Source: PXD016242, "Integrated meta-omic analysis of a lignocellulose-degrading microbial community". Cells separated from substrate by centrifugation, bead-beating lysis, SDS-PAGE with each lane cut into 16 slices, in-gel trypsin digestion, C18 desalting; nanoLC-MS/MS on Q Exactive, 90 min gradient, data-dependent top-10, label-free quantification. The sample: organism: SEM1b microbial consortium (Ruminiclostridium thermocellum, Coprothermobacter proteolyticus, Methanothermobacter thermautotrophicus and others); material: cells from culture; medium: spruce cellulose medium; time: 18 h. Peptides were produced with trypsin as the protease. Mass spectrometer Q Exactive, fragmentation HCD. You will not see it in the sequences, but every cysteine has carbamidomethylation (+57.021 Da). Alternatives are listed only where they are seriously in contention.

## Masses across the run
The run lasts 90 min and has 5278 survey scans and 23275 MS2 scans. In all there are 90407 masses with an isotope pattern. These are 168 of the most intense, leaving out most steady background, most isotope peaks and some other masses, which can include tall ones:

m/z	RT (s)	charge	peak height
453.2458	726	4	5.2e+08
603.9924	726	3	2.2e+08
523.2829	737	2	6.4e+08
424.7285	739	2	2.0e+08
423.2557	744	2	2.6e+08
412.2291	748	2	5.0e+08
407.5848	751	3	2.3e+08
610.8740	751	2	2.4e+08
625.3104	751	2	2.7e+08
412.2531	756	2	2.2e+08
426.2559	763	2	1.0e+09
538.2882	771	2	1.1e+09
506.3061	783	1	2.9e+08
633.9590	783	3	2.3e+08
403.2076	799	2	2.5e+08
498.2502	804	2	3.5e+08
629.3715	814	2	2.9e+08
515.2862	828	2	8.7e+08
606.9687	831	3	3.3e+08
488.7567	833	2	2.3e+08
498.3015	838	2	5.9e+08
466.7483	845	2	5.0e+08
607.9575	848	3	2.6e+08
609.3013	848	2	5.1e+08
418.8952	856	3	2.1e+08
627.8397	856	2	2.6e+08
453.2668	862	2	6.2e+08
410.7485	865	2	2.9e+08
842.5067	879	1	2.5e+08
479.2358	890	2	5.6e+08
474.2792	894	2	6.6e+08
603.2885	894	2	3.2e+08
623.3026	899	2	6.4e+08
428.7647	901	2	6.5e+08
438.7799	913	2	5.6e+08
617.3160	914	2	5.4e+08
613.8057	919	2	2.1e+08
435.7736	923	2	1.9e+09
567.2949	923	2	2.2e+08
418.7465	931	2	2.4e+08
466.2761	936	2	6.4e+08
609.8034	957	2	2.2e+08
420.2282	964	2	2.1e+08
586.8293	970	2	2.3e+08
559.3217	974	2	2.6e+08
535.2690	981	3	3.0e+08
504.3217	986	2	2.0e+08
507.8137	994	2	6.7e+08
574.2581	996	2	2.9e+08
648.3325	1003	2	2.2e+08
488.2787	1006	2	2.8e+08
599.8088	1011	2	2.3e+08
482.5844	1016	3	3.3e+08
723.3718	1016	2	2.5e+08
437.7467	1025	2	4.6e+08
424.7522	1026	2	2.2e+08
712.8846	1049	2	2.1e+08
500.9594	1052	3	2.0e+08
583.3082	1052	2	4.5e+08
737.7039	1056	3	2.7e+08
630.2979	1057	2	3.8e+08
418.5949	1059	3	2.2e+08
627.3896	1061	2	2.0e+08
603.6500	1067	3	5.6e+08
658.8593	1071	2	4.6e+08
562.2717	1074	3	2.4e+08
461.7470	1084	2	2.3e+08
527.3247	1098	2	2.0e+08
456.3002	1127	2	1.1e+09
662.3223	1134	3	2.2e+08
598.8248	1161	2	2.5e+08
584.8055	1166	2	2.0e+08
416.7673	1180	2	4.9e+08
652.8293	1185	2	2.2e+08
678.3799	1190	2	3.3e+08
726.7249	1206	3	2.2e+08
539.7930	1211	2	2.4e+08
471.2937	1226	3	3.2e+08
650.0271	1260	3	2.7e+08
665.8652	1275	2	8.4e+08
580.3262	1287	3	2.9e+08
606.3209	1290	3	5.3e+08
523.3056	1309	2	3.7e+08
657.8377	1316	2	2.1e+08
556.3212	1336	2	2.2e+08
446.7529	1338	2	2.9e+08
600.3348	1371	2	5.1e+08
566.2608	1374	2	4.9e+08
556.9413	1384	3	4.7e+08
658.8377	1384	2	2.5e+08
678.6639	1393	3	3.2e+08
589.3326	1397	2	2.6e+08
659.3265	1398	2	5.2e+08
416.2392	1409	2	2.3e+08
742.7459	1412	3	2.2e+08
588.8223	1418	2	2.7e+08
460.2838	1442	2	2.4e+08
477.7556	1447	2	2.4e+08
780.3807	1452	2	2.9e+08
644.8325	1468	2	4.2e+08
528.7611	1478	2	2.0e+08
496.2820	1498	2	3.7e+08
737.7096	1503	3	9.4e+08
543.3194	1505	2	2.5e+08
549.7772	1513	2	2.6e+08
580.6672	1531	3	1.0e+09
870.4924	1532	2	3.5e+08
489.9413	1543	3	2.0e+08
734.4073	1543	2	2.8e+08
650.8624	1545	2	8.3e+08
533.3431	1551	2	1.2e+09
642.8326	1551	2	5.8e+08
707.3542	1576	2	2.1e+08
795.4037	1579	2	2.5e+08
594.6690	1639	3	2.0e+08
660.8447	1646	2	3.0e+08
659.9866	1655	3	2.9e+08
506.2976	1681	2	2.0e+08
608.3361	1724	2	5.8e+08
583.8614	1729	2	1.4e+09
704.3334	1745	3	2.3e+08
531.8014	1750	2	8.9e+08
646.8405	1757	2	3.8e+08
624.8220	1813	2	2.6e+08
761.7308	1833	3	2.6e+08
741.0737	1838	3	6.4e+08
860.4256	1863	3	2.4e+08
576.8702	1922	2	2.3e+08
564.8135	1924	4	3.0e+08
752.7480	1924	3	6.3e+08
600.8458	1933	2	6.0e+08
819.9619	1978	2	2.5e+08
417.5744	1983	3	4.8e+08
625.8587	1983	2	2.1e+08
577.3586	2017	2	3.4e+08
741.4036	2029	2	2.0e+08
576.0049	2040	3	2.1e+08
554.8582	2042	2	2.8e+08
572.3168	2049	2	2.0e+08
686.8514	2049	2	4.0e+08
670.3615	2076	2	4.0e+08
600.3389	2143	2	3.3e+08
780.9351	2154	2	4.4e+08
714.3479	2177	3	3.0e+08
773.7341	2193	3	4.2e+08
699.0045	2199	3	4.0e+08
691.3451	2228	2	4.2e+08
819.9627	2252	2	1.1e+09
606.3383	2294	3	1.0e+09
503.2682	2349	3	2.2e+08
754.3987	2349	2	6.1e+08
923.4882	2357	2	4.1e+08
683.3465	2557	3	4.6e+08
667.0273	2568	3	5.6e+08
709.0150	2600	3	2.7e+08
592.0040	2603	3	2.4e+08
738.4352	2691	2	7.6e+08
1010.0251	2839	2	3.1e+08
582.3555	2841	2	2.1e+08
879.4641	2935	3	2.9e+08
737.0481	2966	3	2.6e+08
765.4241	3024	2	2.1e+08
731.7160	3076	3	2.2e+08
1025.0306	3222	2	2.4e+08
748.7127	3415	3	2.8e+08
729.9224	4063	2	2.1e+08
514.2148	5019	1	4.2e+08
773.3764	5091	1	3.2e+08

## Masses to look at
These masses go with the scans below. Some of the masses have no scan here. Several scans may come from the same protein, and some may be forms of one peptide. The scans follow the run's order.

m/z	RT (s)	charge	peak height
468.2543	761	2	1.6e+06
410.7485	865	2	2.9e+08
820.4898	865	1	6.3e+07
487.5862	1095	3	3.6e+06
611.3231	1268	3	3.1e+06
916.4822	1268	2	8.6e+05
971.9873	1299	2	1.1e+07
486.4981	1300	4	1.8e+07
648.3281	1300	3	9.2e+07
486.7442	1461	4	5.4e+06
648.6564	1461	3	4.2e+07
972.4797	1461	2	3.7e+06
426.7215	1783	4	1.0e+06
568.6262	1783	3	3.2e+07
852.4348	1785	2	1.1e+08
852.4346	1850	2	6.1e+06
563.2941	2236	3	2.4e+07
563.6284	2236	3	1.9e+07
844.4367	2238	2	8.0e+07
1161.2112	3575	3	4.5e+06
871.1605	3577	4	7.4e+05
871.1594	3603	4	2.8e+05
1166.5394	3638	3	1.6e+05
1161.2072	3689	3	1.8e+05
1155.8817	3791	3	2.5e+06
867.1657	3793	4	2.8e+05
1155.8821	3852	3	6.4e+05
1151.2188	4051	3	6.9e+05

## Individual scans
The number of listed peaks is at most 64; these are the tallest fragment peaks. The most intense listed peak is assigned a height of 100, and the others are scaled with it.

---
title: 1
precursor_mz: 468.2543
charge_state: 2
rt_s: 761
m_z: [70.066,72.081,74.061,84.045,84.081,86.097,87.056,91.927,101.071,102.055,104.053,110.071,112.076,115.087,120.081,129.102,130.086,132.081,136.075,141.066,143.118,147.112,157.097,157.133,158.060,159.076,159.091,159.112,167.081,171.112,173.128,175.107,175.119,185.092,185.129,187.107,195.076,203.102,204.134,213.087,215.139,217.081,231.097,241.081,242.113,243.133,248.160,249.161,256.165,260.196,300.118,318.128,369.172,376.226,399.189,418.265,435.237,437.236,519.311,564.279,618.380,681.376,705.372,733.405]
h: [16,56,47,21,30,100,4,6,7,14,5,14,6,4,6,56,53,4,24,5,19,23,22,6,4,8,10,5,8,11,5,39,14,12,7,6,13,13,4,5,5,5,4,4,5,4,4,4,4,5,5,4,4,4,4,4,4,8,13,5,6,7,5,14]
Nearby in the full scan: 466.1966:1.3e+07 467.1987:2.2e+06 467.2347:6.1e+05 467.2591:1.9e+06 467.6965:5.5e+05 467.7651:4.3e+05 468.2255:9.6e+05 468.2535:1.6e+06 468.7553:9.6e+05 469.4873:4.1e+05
Fragment annotation:
imm. L/I: 86.097
imm. V: 72.081
y1-18: 129.102
y1-17: 130.086
a1: 74.061
a2: 175.107
imm. K-17: 84.081
y1: 147.112
y7: 733.405
b2: 203.102
y5: 519.311
b2-18: 185.092
int TG: 159.076
y6: 618.380
int TD: 217.081
y2: 260.196
b3-18: 300.118
int TG-18: 141.066
int TI: 215.139
b4-18: 399.189
y4: 418.265
b3: 318.128
Putative peptide: TTDVTGTIK [almost certain]
Source protein: Elongation factor Tu (tuf, B5Y989, Coprothermobacter proteolyticus)

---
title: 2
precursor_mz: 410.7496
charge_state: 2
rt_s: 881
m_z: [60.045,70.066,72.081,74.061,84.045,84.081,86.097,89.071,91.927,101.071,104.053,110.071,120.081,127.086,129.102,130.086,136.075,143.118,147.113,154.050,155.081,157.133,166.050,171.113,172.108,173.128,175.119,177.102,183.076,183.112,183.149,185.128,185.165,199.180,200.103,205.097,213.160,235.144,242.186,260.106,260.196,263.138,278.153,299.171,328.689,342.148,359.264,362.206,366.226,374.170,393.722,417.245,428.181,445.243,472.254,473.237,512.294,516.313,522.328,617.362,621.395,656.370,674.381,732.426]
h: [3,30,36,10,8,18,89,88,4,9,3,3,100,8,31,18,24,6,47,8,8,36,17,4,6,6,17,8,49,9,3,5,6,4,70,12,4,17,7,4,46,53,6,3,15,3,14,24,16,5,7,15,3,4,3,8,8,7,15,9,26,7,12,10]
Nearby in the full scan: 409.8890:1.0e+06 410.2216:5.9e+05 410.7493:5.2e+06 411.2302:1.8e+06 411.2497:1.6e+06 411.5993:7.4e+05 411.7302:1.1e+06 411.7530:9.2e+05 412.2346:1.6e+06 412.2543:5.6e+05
Fragment annotation:
imm. L/I: 86.097
b2: 200.103
int VY: 263.138
b2-17: 183.076
y1: 147.113
y2: 260.196
imm. V: 72.081
y1-18: 129.102
y5: 621.395
int VYV: 362.206
imm. Y: 136.075
y1-17: 130.086
imm. K-17: 84.081
int VY-28: 235.144
y4: 522.328
y3: 359.264
b6: 674.381
y6-17: 732.426
imm. Q: 101.071
imm. Q-17: 84.045
y2-18: 242.186
b6-18: 656.370
int VL-28: 185.165
a2: 172.108
int VL: 213.160
b3: 299.171
Putative peptide: AQVYVLK [almost certain]
Source protein: Elongation factor Tu (tuf, B5Y989, Coprothermobacter proteolyticus)

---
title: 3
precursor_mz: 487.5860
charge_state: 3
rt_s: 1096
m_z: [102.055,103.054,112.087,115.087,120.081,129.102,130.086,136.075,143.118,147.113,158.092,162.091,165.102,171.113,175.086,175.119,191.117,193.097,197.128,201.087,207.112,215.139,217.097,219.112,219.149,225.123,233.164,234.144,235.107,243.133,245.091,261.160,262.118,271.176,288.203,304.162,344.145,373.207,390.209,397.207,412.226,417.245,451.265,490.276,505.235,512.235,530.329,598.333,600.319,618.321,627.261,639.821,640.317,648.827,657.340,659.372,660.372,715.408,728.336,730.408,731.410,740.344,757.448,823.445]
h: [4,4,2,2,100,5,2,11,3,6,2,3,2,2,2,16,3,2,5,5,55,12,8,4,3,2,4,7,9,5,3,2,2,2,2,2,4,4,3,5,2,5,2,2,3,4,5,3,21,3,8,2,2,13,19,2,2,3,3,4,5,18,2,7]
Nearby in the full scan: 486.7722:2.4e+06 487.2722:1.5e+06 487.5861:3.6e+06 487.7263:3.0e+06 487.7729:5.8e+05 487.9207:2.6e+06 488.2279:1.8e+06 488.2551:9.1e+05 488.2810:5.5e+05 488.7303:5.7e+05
Fragment annotation:
imm. F: 120.081
y9^2+: 600.319
y10^2+: 657.340
y1: 175.119
y10-17^2+: 648.827
imm. Y: 136.075
y6: 823.445
b2-17: 245.091
y4: 598.333
y6^2+: 412.226
b2: 262.118
y2-17: 271.176
imm. R-17: 112.087
y7^2+: 490.276
y1-17: 158.092
y3: 451.265
y2: 288.203
Putative peptide: FNGYRPQFYIR [almost certain]
Source protein: Elongation factor Tu (tuf, B5Y989, Coprothermobacter proteolyticus)

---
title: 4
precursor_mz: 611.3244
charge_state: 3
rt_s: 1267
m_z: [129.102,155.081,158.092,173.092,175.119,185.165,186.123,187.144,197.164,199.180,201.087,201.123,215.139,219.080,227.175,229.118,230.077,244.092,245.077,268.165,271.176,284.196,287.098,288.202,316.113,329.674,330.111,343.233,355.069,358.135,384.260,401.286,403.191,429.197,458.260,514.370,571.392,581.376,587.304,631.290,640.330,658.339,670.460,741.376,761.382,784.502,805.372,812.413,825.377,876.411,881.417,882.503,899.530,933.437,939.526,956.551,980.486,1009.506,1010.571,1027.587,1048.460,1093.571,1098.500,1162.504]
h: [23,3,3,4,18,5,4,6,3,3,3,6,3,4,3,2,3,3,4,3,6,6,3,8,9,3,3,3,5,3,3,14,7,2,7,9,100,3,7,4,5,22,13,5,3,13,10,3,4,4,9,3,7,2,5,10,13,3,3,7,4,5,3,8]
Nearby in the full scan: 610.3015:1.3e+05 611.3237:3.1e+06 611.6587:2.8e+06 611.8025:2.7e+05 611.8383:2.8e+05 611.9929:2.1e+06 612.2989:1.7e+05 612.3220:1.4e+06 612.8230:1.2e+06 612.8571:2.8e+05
Fragment annotation:
y5: 571.392
b6: 658.339
y1: 175.119
y3: 401.286
y6: 670.460
y7: 784.502
b7: 805.372
y9: 956.551
y4: 514.370
int DEA: 316.113
y2: 288.202
b11: 1162.504
y8: 899.530
y10: 1027.587
b7^2+: 403.191
b5: 587.304
b4: 458.260
int GLL: 284.196
int LD-28: 201.123
int TL-28: 187.144
y2-17: 271.176
b7-64: 741.376
b6-18: 640.330
y9-17: 939.526
int DE: 245.077
b10: 1048.460
int AM(+15.99): 219.080
b12^2+: 631.290
int EA-28: 173.092
b8: 876.411
b11-64: 1098.500
int DN: 230.077
int GDN: 287.098
int AGD: 244.092
int AGDN: 358.135
int TL: 215.139
int EA: 201.087
y1-17: 158.092
y3-17: 384.260
b6^2+: 329.674
y8-17: 882.503
b8-64: 812.413
int LL-28: 199.180
b3: 343.233
int LL: 227.175
int LDEA: 429.197
b9: 933.437
int LD: 229.118
Putative peptide: KTLDEAM(+15.99)AGDNVGLLLR [almost certain]
Source protein: Elongation factor Tu (tuf, B5Y989, Coprothermobacter proteolyticus)

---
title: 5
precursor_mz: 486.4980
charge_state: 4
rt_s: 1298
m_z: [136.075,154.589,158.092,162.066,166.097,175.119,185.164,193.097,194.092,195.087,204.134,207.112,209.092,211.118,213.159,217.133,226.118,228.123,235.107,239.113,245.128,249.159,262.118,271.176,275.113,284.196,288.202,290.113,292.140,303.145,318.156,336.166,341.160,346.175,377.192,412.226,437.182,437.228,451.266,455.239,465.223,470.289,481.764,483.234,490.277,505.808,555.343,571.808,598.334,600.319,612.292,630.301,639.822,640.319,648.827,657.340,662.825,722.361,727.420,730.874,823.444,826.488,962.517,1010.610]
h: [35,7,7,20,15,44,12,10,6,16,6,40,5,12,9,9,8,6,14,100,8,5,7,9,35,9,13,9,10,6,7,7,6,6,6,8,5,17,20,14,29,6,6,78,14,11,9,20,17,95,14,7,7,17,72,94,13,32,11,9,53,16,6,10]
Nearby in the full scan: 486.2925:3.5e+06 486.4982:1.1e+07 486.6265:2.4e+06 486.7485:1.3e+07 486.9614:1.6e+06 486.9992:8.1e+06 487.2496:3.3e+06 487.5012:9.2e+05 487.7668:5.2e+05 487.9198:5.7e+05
Relative to scan 3, this peptide measures about 482.23 Da heavier. The peaks in common include scan 3's y2, y3, y4, y6, y6^2+, y7^2+, y9^2+ and y10^2+.
Fragment annotation:
b2: 239.113
y9^2+: 600.319
y10^2+: 657.340
b4: 483.234
y10-17^2+: 648.827
y6: 823.444
y1: 175.119
imm. Y: 136.075
y11-17^2+: 722.361
b4-18: 465.223
y3: 451.266
y8^2+: 571.808
y4: 598.334
y7^2+: 490.277
b5-18: 612.292
a4: 455.239
y2: 288.202
a2: 211.118
int PF-28: 217.133
y11^2+: 730.874
y2-17: 271.176
int PQ: 226.118
y6^2+: 412.226
int PF: 245.128
y1-17: 158.092
b3-18: 318.156
int FN: 262.118
b5: 630.301
b3: 336.166
y7-17: 962.517
int GYR: 377.192
int TPF: 346.175
y7-17^2+: 481.764
Putative peptide: HTPFFNGYRPQFYIR [almost certain]
Source protein: Elongation factor Tu (tuf, B5Y989, Coprothermobacter proteolyticus)

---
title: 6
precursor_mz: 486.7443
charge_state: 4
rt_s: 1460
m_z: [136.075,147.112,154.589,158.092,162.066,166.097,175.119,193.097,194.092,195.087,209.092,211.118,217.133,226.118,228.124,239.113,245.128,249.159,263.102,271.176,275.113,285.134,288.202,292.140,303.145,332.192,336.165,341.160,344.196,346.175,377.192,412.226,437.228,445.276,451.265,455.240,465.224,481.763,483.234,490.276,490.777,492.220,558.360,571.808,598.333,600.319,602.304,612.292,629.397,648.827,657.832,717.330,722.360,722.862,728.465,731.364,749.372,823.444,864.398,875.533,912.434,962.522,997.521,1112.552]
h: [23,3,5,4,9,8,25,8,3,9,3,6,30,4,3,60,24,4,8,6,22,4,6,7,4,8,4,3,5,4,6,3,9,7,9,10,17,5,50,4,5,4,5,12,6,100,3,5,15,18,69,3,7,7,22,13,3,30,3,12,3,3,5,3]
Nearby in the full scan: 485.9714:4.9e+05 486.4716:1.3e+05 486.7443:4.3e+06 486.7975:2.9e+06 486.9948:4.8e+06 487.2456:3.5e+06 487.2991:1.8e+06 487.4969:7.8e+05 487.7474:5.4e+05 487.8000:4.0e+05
Against scan 5, this peptide measures about 0.99 Da heavier. Shared peaks include scan 5's y2, y3, y4, y6, y6^2+, y7^2+, y8^2+ and y9^2+. Moved by the same mass, divided by the ion's charge: that scan's y10^2+ to 657.832, y11^2+ to 731.364.
Fragment annotation:
y9^2+: 600.319
y10^2+: 657.832
b2: 239.113
b4: 483.234
y6: 823.444
int PF-28: 217.133
y1: 175.119
int PF: 245.128
imm. Y: 136.075
b4-18: 465.224
y11^2+: 731.364
y8^2+: 571.808
a4: 455.240
y3: 451.265
int FN(+0.98): 263.102
y4: 598.333
y2-17: 271.176
a2: 211.118
y2: 288.202
int GYR: 377.192
y7-17^2+: 481.763
b5-18: 612.292
y7^2+ iso1: 490.777
int TPF: 346.175
int N(+0.98)GYR: 492.220
y1-17: 158.092
y7^2+: 490.276
int PQ: 226.118
b3: 336.165
y6^2+: 412.226
y7-17: 962.522
Putative peptide: HTPFFN(+0.98)GYRPQFYIR [highly likely]
Source protein: Elongation factor Tu (tuf, B5Y989, Coprothermobacter proteolyticus)

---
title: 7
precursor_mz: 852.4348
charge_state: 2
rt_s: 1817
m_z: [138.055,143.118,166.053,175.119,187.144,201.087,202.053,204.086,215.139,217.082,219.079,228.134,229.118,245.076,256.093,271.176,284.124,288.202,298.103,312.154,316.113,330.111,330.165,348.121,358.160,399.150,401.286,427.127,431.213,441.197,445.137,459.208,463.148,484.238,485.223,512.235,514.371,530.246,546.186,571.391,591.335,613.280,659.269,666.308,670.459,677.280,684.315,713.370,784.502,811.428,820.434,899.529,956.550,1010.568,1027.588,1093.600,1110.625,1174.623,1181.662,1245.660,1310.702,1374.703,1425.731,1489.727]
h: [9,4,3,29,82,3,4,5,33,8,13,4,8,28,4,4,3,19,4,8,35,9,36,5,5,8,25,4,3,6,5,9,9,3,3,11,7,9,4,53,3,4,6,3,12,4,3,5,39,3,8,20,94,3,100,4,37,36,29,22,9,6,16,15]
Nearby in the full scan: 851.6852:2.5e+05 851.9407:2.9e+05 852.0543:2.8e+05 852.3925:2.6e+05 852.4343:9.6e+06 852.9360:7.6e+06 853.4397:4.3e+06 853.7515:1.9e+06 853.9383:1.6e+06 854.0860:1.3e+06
Compared with scan 4, this peptide measures about 128.10 Da lighter. Recurring here: scan 4's y3, y4, y5, y6, y7, y8, y9 and y10. Moved by the same mass: that scan's b3 to 215.139 (b2 here), b4 to 330.165 (b3 here), b5 to 459.208 (b4 here), b6 to 530.246 (b5 here), b7 to 677.280 (b6 here).
Fragment annotation:
y10: 1027.588
y9: 956.550
a2: 187.144
y5: 571.391
y7: 784.502
y11-64: 1110.625
y11: 1174.623
b3: 330.165
int DEA: 316.113
b2: 215.139
y12-64: 1181.662
y1: 175.119
int DE: 245.076
y3: 401.286
y12: 1245.660
y8: 899.529
y2: 288.202
y14-64: 1425.731
y14: 1489.727
int AM(+15.99): 219.079
y6: 670.459
b5-18: 512.235
int EAM(+15.99)-18: 330.111
b4: 459.208
int DEAM(+15.99): 463.148
y13-64: 1310.702
b5: 530.246
int DE-28: 217.082
parent-64^2+: 820.434
b3-18: 312.154
int LD: 229.118
y4: 514.371
b4-18: 441.197
b6-18: 659.269
y13: 1374.703
int EAM(+15.99): 348.121
int LDE: 358.160
b6: 677.280
y2-17: 271.176
b6-64: 613.280
int DEA-18: 298.103
int EA: 201.087
y10-17: 1010.568
a4: 431.213
b7-64: 684.315
Putative peptide: TLDEAM(+15.99)AGDNVGLLLR [almost certain]
Source protein: Elongation factor Tu (tuf, B5Y989, Coprothermobacter proteolyticus)

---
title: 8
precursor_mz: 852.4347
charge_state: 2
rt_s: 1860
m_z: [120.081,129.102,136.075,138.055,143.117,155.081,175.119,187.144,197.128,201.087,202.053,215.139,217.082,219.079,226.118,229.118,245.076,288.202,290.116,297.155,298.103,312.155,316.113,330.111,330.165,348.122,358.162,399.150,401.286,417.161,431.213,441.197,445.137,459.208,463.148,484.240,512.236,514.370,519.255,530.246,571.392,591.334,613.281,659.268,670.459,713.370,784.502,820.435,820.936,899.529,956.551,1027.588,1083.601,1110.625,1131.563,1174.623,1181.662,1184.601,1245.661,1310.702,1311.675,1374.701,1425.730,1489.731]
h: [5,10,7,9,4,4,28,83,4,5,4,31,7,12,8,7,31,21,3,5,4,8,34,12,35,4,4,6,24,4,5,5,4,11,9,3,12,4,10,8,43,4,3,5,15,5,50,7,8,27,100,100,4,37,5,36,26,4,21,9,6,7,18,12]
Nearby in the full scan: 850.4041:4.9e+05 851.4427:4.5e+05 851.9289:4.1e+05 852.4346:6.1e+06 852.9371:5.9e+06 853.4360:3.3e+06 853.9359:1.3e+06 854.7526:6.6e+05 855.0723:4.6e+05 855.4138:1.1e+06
The same precursor as scan 7. Recurring here: that scan's y7, y8, y9, y10, y11, y12, y13 and y14.
Fragment annotation:
y9: 956.551
y10: 1027.588
a2: 187.144
y7: 784.502
y5: 571.392
y11-64: 1110.625
y11: 1174.623
b3: 330.165
int DEA: 316.113
int DE: 245.076
b2: 215.139
y1: 175.119
y8: 899.529
y12-64: 1181.662
y3: 401.286
y2: 288.202
y12: 1245.661
y14-64: 1425.730
y6: 670.459
int AM(+15.99): 219.079
b5-18: 512.236
y14: 1489.731
int EAM(+15.99)-18: 330.111
b4: 459.208
int DEAM(+15.99): 463.148
y13-64: 1310.702
b3-18: 312.155
b5: 530.246
parent-64^2+ iso1: 820.936
y13: 1374.701
int DE-28: 217.082
int LD: 229.118
parent-64^2+: 820.435
b6-18: 659.268
b4-18: 441.197
int EA: 201.087
a4: 431.213
y4: 514.370
int EAM(+15.99): 348.122
b2-18: 197.128
int LDE: 358.162
int DEA-18: 298.103
b6-64: 613.281
int AM(+15.99)A: 290.116
Putative peptide: TLDEAM(+15.99)AGDNVGLLLR [almost certain]
Source protein: Elongation factor Tu (tuf, B5Y989, Coprothermobacter proteolyticus)

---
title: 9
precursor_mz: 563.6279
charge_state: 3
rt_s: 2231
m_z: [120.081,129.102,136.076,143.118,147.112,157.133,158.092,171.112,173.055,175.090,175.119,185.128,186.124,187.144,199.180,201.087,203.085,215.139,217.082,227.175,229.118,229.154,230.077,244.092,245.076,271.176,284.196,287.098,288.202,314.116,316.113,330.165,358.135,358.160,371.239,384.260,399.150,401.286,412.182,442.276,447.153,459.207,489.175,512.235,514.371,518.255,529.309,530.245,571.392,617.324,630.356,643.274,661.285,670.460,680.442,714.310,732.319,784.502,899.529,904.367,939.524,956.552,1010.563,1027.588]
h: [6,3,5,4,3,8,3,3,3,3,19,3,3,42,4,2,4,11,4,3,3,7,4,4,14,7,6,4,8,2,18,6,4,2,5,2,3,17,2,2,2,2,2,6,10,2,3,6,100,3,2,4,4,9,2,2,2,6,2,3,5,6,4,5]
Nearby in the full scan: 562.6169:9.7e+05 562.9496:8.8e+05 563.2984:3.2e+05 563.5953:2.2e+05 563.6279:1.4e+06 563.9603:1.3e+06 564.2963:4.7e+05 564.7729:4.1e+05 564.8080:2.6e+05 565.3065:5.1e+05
Fragment annotation:
y5: 571.392
a2: 187.144
y1: 175.119
int DEA: 316.113
y3: 401.286
int DE: 245.076
b2: 215.139
y4: 514.371
y6: 670.460
y2: 288.202
y2-17: 271.176
b5-18: 512.235
b5: 530.245
y9: 956.552
int GLL: 284.196
y7: 784.502
b3: 330.165
y10: 1027.588
y9-17: 939.524
int LL-28: 199.180
int GL-28: 143.118
int AGD: 244.092
int DE-28: 217.082
b6: 661.285
int GDN: 287.098
int AGDN: 358.135
y10-17: 1010.563
int AM: 203.085
int DN: 230.077
b6-18: 643.274
int GL: 171.112
int LL: 227.175
int AM-28: 175.090
int LD: 229.118
b9: 904.367
y1-17: 158.092
int GD: 173.055
b4: 459.207
int EA: 201.087
y3-17: 384.260
y8: 899.529
int DEAM: 447.153
int LDE: 358.160
b7: 732.319
b7-18: 714.310
Putative peptide: TLDEAMAGDNVGLLLR as its M+1 isotope [almost certain]
Source protein: Elongation factor Tu (tuf, B5Y989, Coprothermobacter proteolyticus)

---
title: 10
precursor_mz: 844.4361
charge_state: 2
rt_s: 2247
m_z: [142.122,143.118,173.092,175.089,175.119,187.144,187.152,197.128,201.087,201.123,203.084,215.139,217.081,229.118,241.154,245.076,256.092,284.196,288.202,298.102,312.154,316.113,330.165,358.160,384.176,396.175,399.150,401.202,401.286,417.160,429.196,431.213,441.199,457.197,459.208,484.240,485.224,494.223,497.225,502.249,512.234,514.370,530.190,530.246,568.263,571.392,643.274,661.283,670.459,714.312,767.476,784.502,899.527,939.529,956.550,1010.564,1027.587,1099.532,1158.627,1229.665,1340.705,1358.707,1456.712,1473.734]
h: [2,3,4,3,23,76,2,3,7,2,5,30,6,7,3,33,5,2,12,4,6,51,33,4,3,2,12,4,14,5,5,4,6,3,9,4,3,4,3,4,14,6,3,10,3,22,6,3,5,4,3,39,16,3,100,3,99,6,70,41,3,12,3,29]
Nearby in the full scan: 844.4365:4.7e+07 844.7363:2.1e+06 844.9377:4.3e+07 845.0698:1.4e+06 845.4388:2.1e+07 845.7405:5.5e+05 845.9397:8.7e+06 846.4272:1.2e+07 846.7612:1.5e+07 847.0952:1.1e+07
Relative to scan 8, this peptide measures about 16.00 Da lighter. Recurring here: that scan's y3, y4, y5, y6, y7, y8, y9 and y10. Moved by the same mass: scan 8's y11 to 1158.627, y12 to 1229.665, y13 to 1358.707, y14 to 1473.734.
Fragment annotation:
y9: 956.550
y10: 1027.587
a2: 187.144
y11: 1158.627
int DEA: 316.113
y12: 1229.665
y7: 784.502
b3: 330.165
int DE: 245.076
b2: 215.139
y14: 1473.734
y1: 175.119
y5: 571.392
y8: 899.527
b5-18: 512.234
y3: 401.286
y2: 288.202
y13: 1358.707
b5: 530.246
b4: 459.208
int LD: 229.118
int EA: 201.087
b3-18: 312.154
int DE-28: 217.081
b4-18: 441.199
y4: 514.370
b6-18: 643.274
y6: 670.459
int LDEA: 429.196
int AM: 203.084
int LDE: 358.160
b7-18: 714.312
int EA-28: 173.092
int DEA-18: 298.102
a4: 431.213
a5: 502.249
y9-17: 939.529
y7-17: 767.476
y10-17: 1010.564
y13-18: 1340.705
b2-18: 197.128
y14-17: 1456.712
b6: 661.283
int AM-28: 175.089
int GLL: 284.196
int LD-28: 201.123
Putative peptide: TLDEAMAGDNVGLLLR [almost certain]
Source protein: Elongation factor Tu (tuf, B5Y989, Coprothermobacter proteolyticus)

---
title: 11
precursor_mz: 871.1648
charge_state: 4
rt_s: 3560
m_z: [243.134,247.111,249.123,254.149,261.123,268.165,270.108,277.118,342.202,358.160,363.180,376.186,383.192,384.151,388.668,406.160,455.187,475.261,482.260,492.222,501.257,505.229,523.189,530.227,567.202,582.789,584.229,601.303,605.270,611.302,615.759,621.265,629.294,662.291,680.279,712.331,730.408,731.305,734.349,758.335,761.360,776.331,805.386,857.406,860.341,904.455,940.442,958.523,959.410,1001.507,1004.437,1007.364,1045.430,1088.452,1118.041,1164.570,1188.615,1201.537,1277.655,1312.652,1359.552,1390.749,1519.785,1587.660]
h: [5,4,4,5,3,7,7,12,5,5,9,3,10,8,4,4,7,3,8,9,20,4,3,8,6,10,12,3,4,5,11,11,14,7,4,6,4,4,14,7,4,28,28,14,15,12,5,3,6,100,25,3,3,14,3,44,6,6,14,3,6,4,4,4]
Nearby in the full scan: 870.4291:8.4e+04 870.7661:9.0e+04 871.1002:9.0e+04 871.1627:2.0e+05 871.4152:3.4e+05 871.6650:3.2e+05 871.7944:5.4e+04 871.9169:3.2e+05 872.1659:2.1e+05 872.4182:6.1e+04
Fragment annotation:
y9: 1001.507
y10: 1164.570
y7: 805.386
b9: 1004.437
y9^2+: 501.257
y6: 734.349
int PGVEM(+15.99)V: 629.294
b8: 857.406
y11: 1277.655
int PGDNAE: 584.229
int EF: 277.118
y8: 904.455
y5: 621.265
y10^2+: 582.789
b4: 383.192
y4: 492.222
y3: 363.180
b5: 482.260
int PGDN: 384.151
int PGVEM(+15.99): 530.227
int PVA: 268.165
int DPG: 270.108
int PGDNA: 455.187
b7: 758.335
b6: 611.302
int EL: 243.134
b9-64: 940.442
int EVE: 358.160
int PGV: 254.149
int VEL: 342.202
y12: 1390.749
b15: 1587.660
y13: 1519.785
int EFEV: 505.229
int EFE: 406.160
int EF-28: 249.123
int M(+15.99)V: 247.111
int FEV: 376.186
int YP: 261.123
int EM(+15.99)VM(+15.99): 523.189
Putative peptide: LDPGVEM(+15.99)VM(+15.99)PGDNAEFEVELIYPVALEEGMR [almost certain]
Source protein: Elongation factor Tu (tuf, B5Y989, Coprothermobacter proteolyticus)

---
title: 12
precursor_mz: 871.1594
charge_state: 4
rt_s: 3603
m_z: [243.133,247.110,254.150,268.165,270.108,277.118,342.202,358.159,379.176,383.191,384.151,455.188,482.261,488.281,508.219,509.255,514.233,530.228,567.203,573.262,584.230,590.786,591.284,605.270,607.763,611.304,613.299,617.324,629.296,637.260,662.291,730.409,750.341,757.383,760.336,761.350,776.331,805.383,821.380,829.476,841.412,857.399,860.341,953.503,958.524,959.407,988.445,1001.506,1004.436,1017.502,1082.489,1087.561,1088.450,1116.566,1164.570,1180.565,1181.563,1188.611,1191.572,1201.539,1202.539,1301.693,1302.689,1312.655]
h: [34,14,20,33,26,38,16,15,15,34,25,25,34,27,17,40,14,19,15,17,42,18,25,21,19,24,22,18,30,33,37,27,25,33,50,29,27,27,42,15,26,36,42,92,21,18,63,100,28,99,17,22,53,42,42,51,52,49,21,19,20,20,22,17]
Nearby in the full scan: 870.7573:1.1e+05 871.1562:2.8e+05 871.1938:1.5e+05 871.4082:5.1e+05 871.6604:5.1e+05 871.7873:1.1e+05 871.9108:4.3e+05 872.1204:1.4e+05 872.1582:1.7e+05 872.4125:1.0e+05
Fragment annotation:
y9: 1017.502
y9-64: 953.503
b9: 988.445
y10 iso1: 1181.563
y10: 1180.565
y7: 821.380
int PGDNAE: 584.230
y10-64: 1116.566
y9^2+: 509.255
b4: 383.191
b5: 482.261
int PVA: 268.165
y5: 637.260
y7-64: 757.383
int DPG: 270.108
b8: 841.412
int PGDN: 384.151
y10^2+ iso1: 591.284
y6: 750.341
int PGDNA: 455.188
b6: 611.304
int PGVEMV: 613.299
int PGV: 254.150
y10^2+: 590.786
y5-64: 573.262
y4: 508.219
int VEL: 342.202
y3: 379.176
int EVE: 358.159
int PGVEM: 514.233
Putative peptide: LDPGVEMVM(+15.99)PGDNAEFEVELIYPVALEEGM(+15.99)R [about even] / LDPGVEM(+15.99)VMPGDNAEFEVELIYPVALEEGM(+15.99)R [about even]
The site of the modification is ambiguous.
Source protein: Elongation factor Tu (tuf, B5Y989, Coprothermobacter proteolyticus)

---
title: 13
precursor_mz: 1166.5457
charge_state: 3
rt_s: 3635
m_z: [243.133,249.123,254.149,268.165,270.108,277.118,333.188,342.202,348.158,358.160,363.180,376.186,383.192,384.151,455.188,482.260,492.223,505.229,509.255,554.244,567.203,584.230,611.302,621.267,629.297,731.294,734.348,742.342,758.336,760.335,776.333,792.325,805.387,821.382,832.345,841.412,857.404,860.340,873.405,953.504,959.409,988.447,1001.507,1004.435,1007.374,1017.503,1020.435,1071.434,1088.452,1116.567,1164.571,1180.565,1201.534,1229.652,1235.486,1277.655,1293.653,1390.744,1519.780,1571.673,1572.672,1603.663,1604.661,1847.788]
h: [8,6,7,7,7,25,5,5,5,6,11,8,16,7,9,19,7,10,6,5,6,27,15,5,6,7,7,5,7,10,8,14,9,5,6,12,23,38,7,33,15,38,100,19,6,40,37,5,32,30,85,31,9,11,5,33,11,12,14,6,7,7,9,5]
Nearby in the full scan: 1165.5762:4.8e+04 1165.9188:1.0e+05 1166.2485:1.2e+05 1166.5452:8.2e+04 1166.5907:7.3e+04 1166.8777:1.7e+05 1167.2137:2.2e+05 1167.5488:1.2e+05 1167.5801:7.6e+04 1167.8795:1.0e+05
Relative to scan 11, this peptide measures about 15.99 Da heavier. The peaks in common include scan 11's y5, y6, y7, y9, y10, y11, y12 and y13. Moved by the same mass: that scan's b9 to 1020.435, b15 to 1603.663.
Fragment annotation:
y9: 1001.507
y10: 1164.571
b9: 1020.435
y11: 1277.655
int PGDNAE: 584.230
int EF: 277.118
b8: 857.404
b5: 482.260
b4: 383.192
b6: 611.302
y13: 1519.780
y12: 1390.744
y3: 363.180
int EFEV: 505.229
y7: 805.387
int PGDNA: 455.188
b15 iso1: 1604.661
int EL: 243.133
int FEV: 376.186
int PGDN: 384.151
int PVA: 268.165
y6: 734.348
int PGV: 254.149
b15: 1603.663
y4: 492.223
b7: 758.336
int DPG: 270.108
int PGVEM(+15.99)V: 629.297
int EF-28: 249.123
int EVE: 358.160
int VEL: 342.202
y5: 621.267
int AEF: 348.158
Putative peptide: LDPGVEM(+15.99)VM(+31.99)PGDNAEFEVELIYPVALEEGMR [about even] / LDPGVEMVM(+31.99)P(+15.99)GDNAEFEVELIYPVALEEGMR [less likely]
The site of the modification is ambiguous.
Source protein: Elongation factor Tu (tuf, B5Y989, Coprothermobacter proteolyticus), if the peptide is right

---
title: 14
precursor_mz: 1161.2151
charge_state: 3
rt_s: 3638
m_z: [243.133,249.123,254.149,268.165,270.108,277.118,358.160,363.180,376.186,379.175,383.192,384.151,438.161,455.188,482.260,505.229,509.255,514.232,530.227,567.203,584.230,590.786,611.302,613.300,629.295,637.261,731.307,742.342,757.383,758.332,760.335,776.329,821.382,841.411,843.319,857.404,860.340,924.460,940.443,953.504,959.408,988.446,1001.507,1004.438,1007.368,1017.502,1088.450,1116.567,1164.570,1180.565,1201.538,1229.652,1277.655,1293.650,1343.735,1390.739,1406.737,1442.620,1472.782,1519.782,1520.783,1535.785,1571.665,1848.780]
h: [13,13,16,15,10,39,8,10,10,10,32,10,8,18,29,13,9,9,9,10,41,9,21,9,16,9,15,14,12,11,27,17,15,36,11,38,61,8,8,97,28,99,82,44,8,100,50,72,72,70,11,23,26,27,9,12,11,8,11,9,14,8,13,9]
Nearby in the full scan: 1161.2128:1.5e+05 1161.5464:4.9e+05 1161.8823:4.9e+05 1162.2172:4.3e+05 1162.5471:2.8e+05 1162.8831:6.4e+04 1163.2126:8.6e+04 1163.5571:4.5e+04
The same neutral mass as scan 11, at another charge. A modification may sit on another residue here, which would move the fragments between the two sites. Shared peaks include that scan's b4, b5 and b6.
Fragment annotation:
y9: 1017.502
b9: 988.446
y9-64: 953.504
y10-64: 1116.567
y10: 1180.565
int PGDNAE: 584.230
b8: 841.411
b4: 383.192
b5: 482.260
y11: 1293.650
y11-64: 1229.652
b6: 611.302
int PGDNA: 455.188
int PGV: 254.149
int PVA: 268.165
y7: 821.382
b7: 742.342
b15: 1571.665
int EFEV: 505.229
y7-64: 757.383
y12: 1406.737
int PGDN: 384.151
int DPG: 270.108
y3: 379.175
int FEV: 376.186
int PGVEMV: 613.300
y9^2+: 509.255
y5: 637.261
y10^2+: 590.786
int PGVEM: 514.232
b14: 1442.620
y13: 1535.785
int EVE: 358.160
Putative peptide: LDPGVEMVM(+15.99)PGDNAEFEVELIYPVALEEGM(+15.99)R [highly likely] / LDPGVEM(+15.99)VMPGDNAEFEVELIYPVALEEGM(+15.99)R [less likely]
The site of the modification is ambiguous.
Source protein: Elongation factor Tu (tuf, B5Y989, Coprothermobacter proteolyticus)

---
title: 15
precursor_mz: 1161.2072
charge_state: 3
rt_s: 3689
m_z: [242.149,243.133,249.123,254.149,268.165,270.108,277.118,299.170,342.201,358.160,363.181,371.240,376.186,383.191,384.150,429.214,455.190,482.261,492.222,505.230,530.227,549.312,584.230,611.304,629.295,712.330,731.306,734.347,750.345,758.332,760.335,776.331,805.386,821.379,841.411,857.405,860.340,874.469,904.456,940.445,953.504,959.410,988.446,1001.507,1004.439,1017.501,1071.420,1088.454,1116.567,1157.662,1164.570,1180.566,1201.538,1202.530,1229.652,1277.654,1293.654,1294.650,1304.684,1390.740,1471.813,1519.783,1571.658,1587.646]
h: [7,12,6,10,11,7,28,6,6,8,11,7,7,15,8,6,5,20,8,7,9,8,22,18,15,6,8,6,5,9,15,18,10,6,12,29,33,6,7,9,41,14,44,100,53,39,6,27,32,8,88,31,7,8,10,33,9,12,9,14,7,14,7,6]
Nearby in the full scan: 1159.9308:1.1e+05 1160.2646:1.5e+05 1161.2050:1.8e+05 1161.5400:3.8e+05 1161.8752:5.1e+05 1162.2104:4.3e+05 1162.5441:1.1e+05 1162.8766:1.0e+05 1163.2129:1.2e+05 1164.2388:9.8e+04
Same precursor as scan 14. A modification may sit on another residue here, which would move the fragments between the two sites. Shared peaks include scan 14's b4, b5 and b6.
Fragment annotation:
y9: 1001.507
y10: 1164.570
b9: 1004.439
y11: 1277.654
b8: 857.405
int EF: 277.118
int PGDNAE: 584.230
b5: 482.261
b6: 611.304
b4: 383.191
int PGVEM(+15.99)V: 629.295
y12: 1390.740
y13: 1519.783
int EL: 243.133
int PVA: 268.165
y3: 363.181
y7: 805.386
int PGV: 254.149
b7: 758.332
b9-64: 940.445
int PGVEM(+15.99): 530.227
y4: 492.222
int EVE: 358.160
int PGDN: 384.150
int FEV: 376.186
y8: 904.456
int DPG: 270.108
int EFEV: 505.230
int EF-28: 249.123
int VEL: 342.201
y6: 734.347
b15: 1587.646
int PGDNA: 455.190
Putative peptide: LDPGVEM(+15.99)VM(+15.99)PGDNAEFEVELIYPVALEEGMR [almost certain]
Source protein: Elongation factor Tu (tuf, B5Y989, Coprothermobacter proteolyticus)

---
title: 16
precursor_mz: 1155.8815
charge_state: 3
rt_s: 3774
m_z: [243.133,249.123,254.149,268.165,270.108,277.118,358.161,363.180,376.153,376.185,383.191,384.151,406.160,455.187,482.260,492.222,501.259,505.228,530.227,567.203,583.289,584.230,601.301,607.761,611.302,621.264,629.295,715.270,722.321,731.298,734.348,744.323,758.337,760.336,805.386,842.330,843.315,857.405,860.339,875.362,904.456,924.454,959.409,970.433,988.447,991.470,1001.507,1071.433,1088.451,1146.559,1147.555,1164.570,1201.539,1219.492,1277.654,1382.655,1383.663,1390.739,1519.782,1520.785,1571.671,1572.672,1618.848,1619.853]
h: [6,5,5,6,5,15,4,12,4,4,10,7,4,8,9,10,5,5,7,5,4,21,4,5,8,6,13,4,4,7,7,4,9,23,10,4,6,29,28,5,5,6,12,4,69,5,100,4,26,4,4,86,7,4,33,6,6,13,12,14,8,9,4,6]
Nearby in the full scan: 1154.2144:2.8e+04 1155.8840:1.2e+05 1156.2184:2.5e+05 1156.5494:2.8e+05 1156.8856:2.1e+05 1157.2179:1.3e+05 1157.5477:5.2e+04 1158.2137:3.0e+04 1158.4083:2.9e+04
Relative to scan 15, the neutral mass is about 15.98 Da lighter. The peaks in common include that scan's y6, y7, y8, y9, y10, y11, y12 and y13. Moved by the same mass: scan 15's b9 to 988.447, b15 to 1571.671.
Fragment annotation:
y9: 1001.507
y10: 1164.570
b9: 988.447
y11: 1277.654
b8: 857.405
int PGDNAE: 584.230
int EF: 277.118
y13 iso1: 1520.785
y12: 1390.739
int PGVEM(+15.99)V: 629.295
y3: 363.180
y13: 1519.782
b4: 383.191
y4: 492.222
y7: 805.386
b15 iso1: 1572.672
b5: 482.260
b7: 758.337
int PGDNA: 455.187
b6: 611.302
b15: 1571.671
y6: 734.348
int PGDN: 384.151
int PGVEM(+15.99): 530.227
int PVA: 268.165
int EL: 243.133
y5: 621.264
b9-64: 924.454
y14 iso1: 1619.853
y8: 904.456
int EFEV: 505.228
y9^2+: 501.259
int PGV: 254.149
int EF-28: 249.123
int DPG: 270.108
y14: 1618.848
int EFE: 406.160
y10-18 iso1: 1147.555
int FEV: 376.185
int VEM(+15.99): 376.153
b9-18: 970.433
int EVE: 358.161
y10-18: 1146.559
Putative peptide: LDPGVEM(+15.99)VMPGDNAEFEVELIYPVALEEGMR [almost certain]
Source protein: Elongation factor Tu (tuf, B5Y989, Coprothermobacter proteolyticus)

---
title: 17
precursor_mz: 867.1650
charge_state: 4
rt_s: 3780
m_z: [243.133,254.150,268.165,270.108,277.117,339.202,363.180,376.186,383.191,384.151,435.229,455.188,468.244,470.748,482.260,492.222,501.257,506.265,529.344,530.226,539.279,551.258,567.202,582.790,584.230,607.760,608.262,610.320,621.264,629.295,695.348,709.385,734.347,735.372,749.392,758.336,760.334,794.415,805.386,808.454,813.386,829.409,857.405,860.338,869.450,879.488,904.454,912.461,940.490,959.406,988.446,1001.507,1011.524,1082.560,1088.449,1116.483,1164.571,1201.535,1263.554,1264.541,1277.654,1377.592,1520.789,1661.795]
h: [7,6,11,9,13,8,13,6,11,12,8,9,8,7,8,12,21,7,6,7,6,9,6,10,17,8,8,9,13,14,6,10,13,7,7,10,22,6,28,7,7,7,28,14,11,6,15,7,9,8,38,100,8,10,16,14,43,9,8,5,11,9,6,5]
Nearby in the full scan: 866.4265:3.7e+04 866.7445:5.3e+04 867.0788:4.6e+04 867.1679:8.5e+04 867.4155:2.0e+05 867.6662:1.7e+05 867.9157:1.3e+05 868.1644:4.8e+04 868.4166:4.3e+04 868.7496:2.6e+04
The same neutral mass as scan 16, at another charge and at about the same time. Recurring here: that scan's y5, y6, y7, y8, y9, y9^2+, y10 and y11.
Fragment annotation:
y9: 1001.507
y10: 1164.571
b9: 988.446
b8: 857.405
y7: 805.386
y9^2+: 501.257
int PGDNAE: 584.230
y8: 904.454
int PGVEM(+15.99)V: 629.295
y6: 734.347
int EF: 277.117
y3: 363.180
y5: 621.264
y4: 492.222
int PGDN: 384.151
y11: 1277.654
b4: 383.191
int PVA: 268.165
b7: 758.336
y10^2+: 582.790
int PGDNA: 455.188
int DPG: 270.108
b5: 482.260
int PGVEM(+15.99): 530.226
int EL: 243.133
a8: 829.409
int PGV: 254.150
int FEV: 376.186
Putative peptide: LDPGVEM(+15.99)VMPGDNAEFEVELIYPVALEEGMR [highly likely]
Source protein: Elongation factor Tu (tuf, B5Y989, Coprothermobacter proteolyticus)

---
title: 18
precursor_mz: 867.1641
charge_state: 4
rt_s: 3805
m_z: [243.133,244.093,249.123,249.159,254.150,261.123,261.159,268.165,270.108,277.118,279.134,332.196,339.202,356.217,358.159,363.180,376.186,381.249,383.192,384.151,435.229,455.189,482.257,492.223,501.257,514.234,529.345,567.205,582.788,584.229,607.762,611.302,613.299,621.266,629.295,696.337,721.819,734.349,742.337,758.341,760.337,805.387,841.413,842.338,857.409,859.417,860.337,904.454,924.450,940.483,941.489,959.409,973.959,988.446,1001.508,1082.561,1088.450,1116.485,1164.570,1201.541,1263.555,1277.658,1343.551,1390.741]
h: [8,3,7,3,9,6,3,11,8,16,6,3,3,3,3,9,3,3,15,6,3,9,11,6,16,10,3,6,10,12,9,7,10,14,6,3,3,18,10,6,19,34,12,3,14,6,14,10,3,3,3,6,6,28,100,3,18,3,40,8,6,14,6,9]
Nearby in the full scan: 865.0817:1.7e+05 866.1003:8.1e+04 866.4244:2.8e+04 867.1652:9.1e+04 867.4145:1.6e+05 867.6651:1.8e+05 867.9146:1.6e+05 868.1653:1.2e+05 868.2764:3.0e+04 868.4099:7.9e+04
Same precursor as scan 17 and at about the same time. Shared peaks include that scan's y6, y7, y8, y9, y9^2+, y10, y10^2+ and y11.
Fragment annotation:
y9: 1001.508
y10: 1164.570
y7: 805.387
b9: 988.446
y6: 734.349
int EF: 277.118
y9^2+: 501.257
b4: 383.192
b8: 857.409
y11: 1277.658
y5: 621.266
int PGDNAE: 584.229
int PVA: 268.165
b5: 482.257
y10^2+: 582.788
y8: 904.454
int PGV: 254.150
int PGDNA: 455.189
y3: 363.180
y12: 1390.741
int DPG: 270.108
int EL: 243.133
b6: 611.302
int EF-28: 249.123
int PGDN: 384.151
y4: 492.223
int YP: 261.123
b7: 758.341
int PGVEM(+15.99)V: 629.295
int PVAL: 381.249
int EVE: 358.159
int FEV: 376.186
b9-64: 924.450
int ELI: 356.217
Putative peptide: LDPGVEM(+15.99)VMPGDNAEFEVELIYPVALEEGMR [more likely than not] / LDPGVEMVM(+15.99)PGDNAEFEVELIYPVALEEGMR [less likely]
The site of the modification is ambiguous.
Source protein: Elongation factor Tu (tuf, B5Y989, Coprothermobacter proteolyticus)

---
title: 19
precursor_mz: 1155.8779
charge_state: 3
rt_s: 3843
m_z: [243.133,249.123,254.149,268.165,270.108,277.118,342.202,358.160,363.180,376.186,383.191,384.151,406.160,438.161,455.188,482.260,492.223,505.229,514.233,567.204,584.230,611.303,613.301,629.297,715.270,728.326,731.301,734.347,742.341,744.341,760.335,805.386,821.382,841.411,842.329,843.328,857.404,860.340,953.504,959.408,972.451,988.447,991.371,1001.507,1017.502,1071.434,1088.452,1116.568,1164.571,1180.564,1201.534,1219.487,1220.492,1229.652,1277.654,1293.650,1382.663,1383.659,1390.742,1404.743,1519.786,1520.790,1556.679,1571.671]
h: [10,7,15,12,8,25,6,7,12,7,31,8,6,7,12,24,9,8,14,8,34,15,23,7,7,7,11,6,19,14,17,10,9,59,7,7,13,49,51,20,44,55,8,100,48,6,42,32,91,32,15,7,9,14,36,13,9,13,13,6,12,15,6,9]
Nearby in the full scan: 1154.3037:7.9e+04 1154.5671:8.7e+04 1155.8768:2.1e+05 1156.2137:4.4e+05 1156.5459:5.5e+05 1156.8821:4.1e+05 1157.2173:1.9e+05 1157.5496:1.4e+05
Same precursor as scan 16. A modification may sit on another residue here, which would move the fragments between the two sites. The peaks in common include scan 16's y4, y6, y7, y9, y10, y11, y12 and y13.
Fragment annotation:
y9: 1001.507
y10: 1164.571
b8: 841.411
b9: 988.447
y11: 1277.654
int PGDNAE: 584.230
b4: 383.191
b5: 482.260
int PGVEMV: 613.301
b7: 742.341
y13 iso1: 1520.790
b6: 611.303
int PGV: 254.149
int PGVEM: 514.233
y12: 1390.742
int PGDNA: 455.188
y13: 1519.786
y3: 363.180
int PVA: 268.165
y7: 805.386
b15: 1571.671
y4: 492.223
int PGDN: 384.151
int DPG: 270.108
int EFEV: 505.229
int EVE: 358.160
int FEV: 376.186
int VEL: 342.202
y6: 734.347
int EFE: 406.160
Putative peptide: LDPGVEMVM(+15.99)PGDNAEFEVELIYPVALEEGMR [highly likely]
Source protein: Elongation factor Tu (tuf, B5Y989, Coprothermobacter proteolyticus)

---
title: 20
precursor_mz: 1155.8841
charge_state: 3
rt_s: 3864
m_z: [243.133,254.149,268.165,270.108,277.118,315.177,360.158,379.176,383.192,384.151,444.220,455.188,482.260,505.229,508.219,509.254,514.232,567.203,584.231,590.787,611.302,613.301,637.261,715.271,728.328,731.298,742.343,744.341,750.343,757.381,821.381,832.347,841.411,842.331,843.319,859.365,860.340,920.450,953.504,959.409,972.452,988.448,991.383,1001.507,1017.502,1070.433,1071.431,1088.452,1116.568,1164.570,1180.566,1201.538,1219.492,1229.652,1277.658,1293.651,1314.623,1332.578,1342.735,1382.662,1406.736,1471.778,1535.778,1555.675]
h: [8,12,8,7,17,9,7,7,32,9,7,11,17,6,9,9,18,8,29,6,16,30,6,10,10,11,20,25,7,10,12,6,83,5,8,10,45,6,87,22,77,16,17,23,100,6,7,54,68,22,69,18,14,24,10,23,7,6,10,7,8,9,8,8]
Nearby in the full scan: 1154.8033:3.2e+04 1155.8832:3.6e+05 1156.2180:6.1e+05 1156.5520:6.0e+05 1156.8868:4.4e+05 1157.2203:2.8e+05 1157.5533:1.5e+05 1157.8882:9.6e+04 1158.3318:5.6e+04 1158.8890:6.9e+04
The same precursor as scan 16. A modification may sit on another residue here, which would move the fragments between the two sites. Recurring here: scan 16's b4, b5 and b6.
Fragment annotation:
y9: 1017.502
y9-64: 953.504
b8: 841.411
b9: 972.452
y10: 1180.566
y10-64: 1116.568
b4: 383.192
int PGVEMV: 613.301
int PGDNAE: 584.231
y11-64: 1229.652
y11: 1293.651
b7: 742.343
int PGVEM: 514.232
int EF: 277.118
b5: 482.260
b6: 611.302
y7: 821.381
int PGV: 254.149
int PGDNA: 455.188
y7-64: 757.381
y12-64: 1342.735
y13-64: 1471.778
int PGDN: 384.151
y4: 508.219
y9^2+: 509.254
y3-64: 315.177
y12: 1406.736
y13: 1535.778
b15: 1555.675
int PVA: 268.165
int EL: 243.133
y6: 750.343
y3: 379.176
int DPG: 270.108
y4-64: 444.220
int VEM: 360.158
y5: 637.261
y8: 920.450
y10^2+: 590.787
int EFEV: 505.229
Putative peptide: LDPGVEMVMPGDNAEFEVELIYPVALEEGM(+15.99)R [almost certain]
Source protein: Elongation factor Tu (tuf, B5Y989, Coprothermobacter proteolyticus)

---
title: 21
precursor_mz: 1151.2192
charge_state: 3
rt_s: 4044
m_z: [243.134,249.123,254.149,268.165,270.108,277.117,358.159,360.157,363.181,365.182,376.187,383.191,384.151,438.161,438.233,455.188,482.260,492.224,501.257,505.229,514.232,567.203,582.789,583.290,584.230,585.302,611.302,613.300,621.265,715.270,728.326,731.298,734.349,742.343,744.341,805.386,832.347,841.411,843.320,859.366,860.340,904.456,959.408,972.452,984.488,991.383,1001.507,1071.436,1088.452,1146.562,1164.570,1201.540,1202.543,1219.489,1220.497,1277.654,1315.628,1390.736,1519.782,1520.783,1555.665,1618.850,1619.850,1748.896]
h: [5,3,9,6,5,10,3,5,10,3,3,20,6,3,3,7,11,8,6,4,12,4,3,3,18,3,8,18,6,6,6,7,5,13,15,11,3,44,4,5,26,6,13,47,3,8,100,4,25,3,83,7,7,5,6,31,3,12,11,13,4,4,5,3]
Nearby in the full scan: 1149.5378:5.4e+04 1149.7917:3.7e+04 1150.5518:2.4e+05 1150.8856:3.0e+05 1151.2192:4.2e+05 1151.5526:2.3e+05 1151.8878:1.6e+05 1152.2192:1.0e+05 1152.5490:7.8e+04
Fragment annotation:
y9: 1001.507
y10: 1164.570
b9: 972.452
b8: 841.411
y11: 1277.654
b4: 383.191
int PGVEMV: 613.300
int PGDNAE: 584.230
y13 iso1: 1520.783
b7: 742.343
y12: 1390.736
int PGVEM: 514.232
y13: 1519.782
y7: 805.386
b5: 482.260
int EF: 277.117
y3: 363.181
int PGV: 254.149
y4: 492.224
b6: 611.302
int PGDNA: 455.188
y5: 621.265
int PGDN: 384.151
int PVA: 268.165
y9^2+: 501.257
y8: 904.456
y6: 734.349
y14 iso1: 1619.850
int DPG: 270.108
int EL: 243.134
int VEM: 360.157
b15: 1555.665
int EFEV: 505.229
y14: 1618.850
y10^2+ iso1: 583.290
b4-18: 365.182
y10^2+: 582.789
y10-18: 1146.562
int FEV: 376.187
int EVE: 358.159
y9-17: 984.488
int EF-28: 249.123
Putative peptide: LDPGVEMVMPGDNAEFEVELIYPVALEEGMR as its M+2 isotope [almost certain]
Source protein: Elongation factor Tu (tuf, B5Y989, Coprothermobacter proteolyticus)

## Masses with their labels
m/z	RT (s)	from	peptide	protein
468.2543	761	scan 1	TTDVTGTIK	tuf
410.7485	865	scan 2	AQVYVLK	tuf
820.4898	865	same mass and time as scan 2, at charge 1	AQVYVLK	tuf
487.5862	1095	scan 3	FNGYRPQFYIR	tuf
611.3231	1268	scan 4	KTLDEAM(+15.99)AGDNVGLLLR	tuf
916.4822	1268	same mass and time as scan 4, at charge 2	KTLDEAM(+15.99)AGDNVGLLLR	tuf
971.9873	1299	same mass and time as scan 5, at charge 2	HTPFFNGYRPQFYIR	tuf
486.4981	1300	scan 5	HTPFFNGYRPQFYIR	tuf
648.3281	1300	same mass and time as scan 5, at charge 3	HTPFFNGYRPQFYIR	tuf
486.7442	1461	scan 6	HTPFFN(+0.98)GYRPQFYIR	tuf
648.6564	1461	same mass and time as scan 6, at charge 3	HTPFFN(+0.98)GYRPQFYIR	tuf
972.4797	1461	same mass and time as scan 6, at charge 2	HTPFFN(+0.98)GYRPQFYIR	tuf
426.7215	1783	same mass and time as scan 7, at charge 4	TLDEAM(+15.99)AGDNVGLLLR	tuf
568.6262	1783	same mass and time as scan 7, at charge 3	TLDEAM(+15.99)AGDNVGLLLR	tuf
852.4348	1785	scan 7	TLDEAM(+15.99)AGDNVGLLLR	tuf
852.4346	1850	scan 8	TLDEAM(+15.99)AGDNVGLLLR	tuf
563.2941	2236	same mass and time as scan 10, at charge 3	TLDEAMAGDNVGLLLR	tuf
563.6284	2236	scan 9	TLDEAMAGDNVGLLLR as its M+1 isotope	tuf
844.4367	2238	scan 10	TLDEAMAGDNVGLLLR	tuf
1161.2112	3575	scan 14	LDPGVEMVM(+15.99)PGDNAEFEVELIYPVALEEGM(+15.99)R (site uncertain)	tuf
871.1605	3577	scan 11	LDPGVEM(+15.99)VM(+15.99)PGDNAEFEVELIYPVALEEGMR	tuf
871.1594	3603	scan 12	LDPGVEMVM(+15.99)PGDNAEFEVELIYPVALEEGM(+15.99)R (site uncertain)	tuf
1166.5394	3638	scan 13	LDPGVEM(+15.99)VM(+31.99)PGDNAEFEVELIYPVALEEGMR (uncertain)	tuf, if the peptide is right
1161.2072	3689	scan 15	LDPGVEM(+15.99)VM(+15.99)PGDNAEFEVELIYPVALEEGMR	tuf
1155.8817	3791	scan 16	LDPGVEM(+15.99)VMPGDNAEFEVELIYPVALEEGMR	tuf
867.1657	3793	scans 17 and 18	LDPGVEM(+15.99)VMPGDNAEFEVELIYPVALEEGMR	tuf
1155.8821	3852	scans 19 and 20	LDPGVEMVMPGDNAEFEVELIYPVALEEGM(+15.99)R	tuf
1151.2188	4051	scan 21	LDPGVEMVMPGDNAEFEVELIYPVALEEGMR as its M+2 isotope	tuf

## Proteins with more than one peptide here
- Scans 1, 2, 3, 4, 5, 6, 7, 8, 9, 10, 11, 12, 14, 15, 16, 17, 18, 19, 20 and 21: 7 peptides of Elongation factor Tu (tuf, B5Y989, Coprothermobacter proteolyticus). These scans cover residues 275-291, 318-324 and 331-385 of its 405 residues. Scan 13 may belong here too.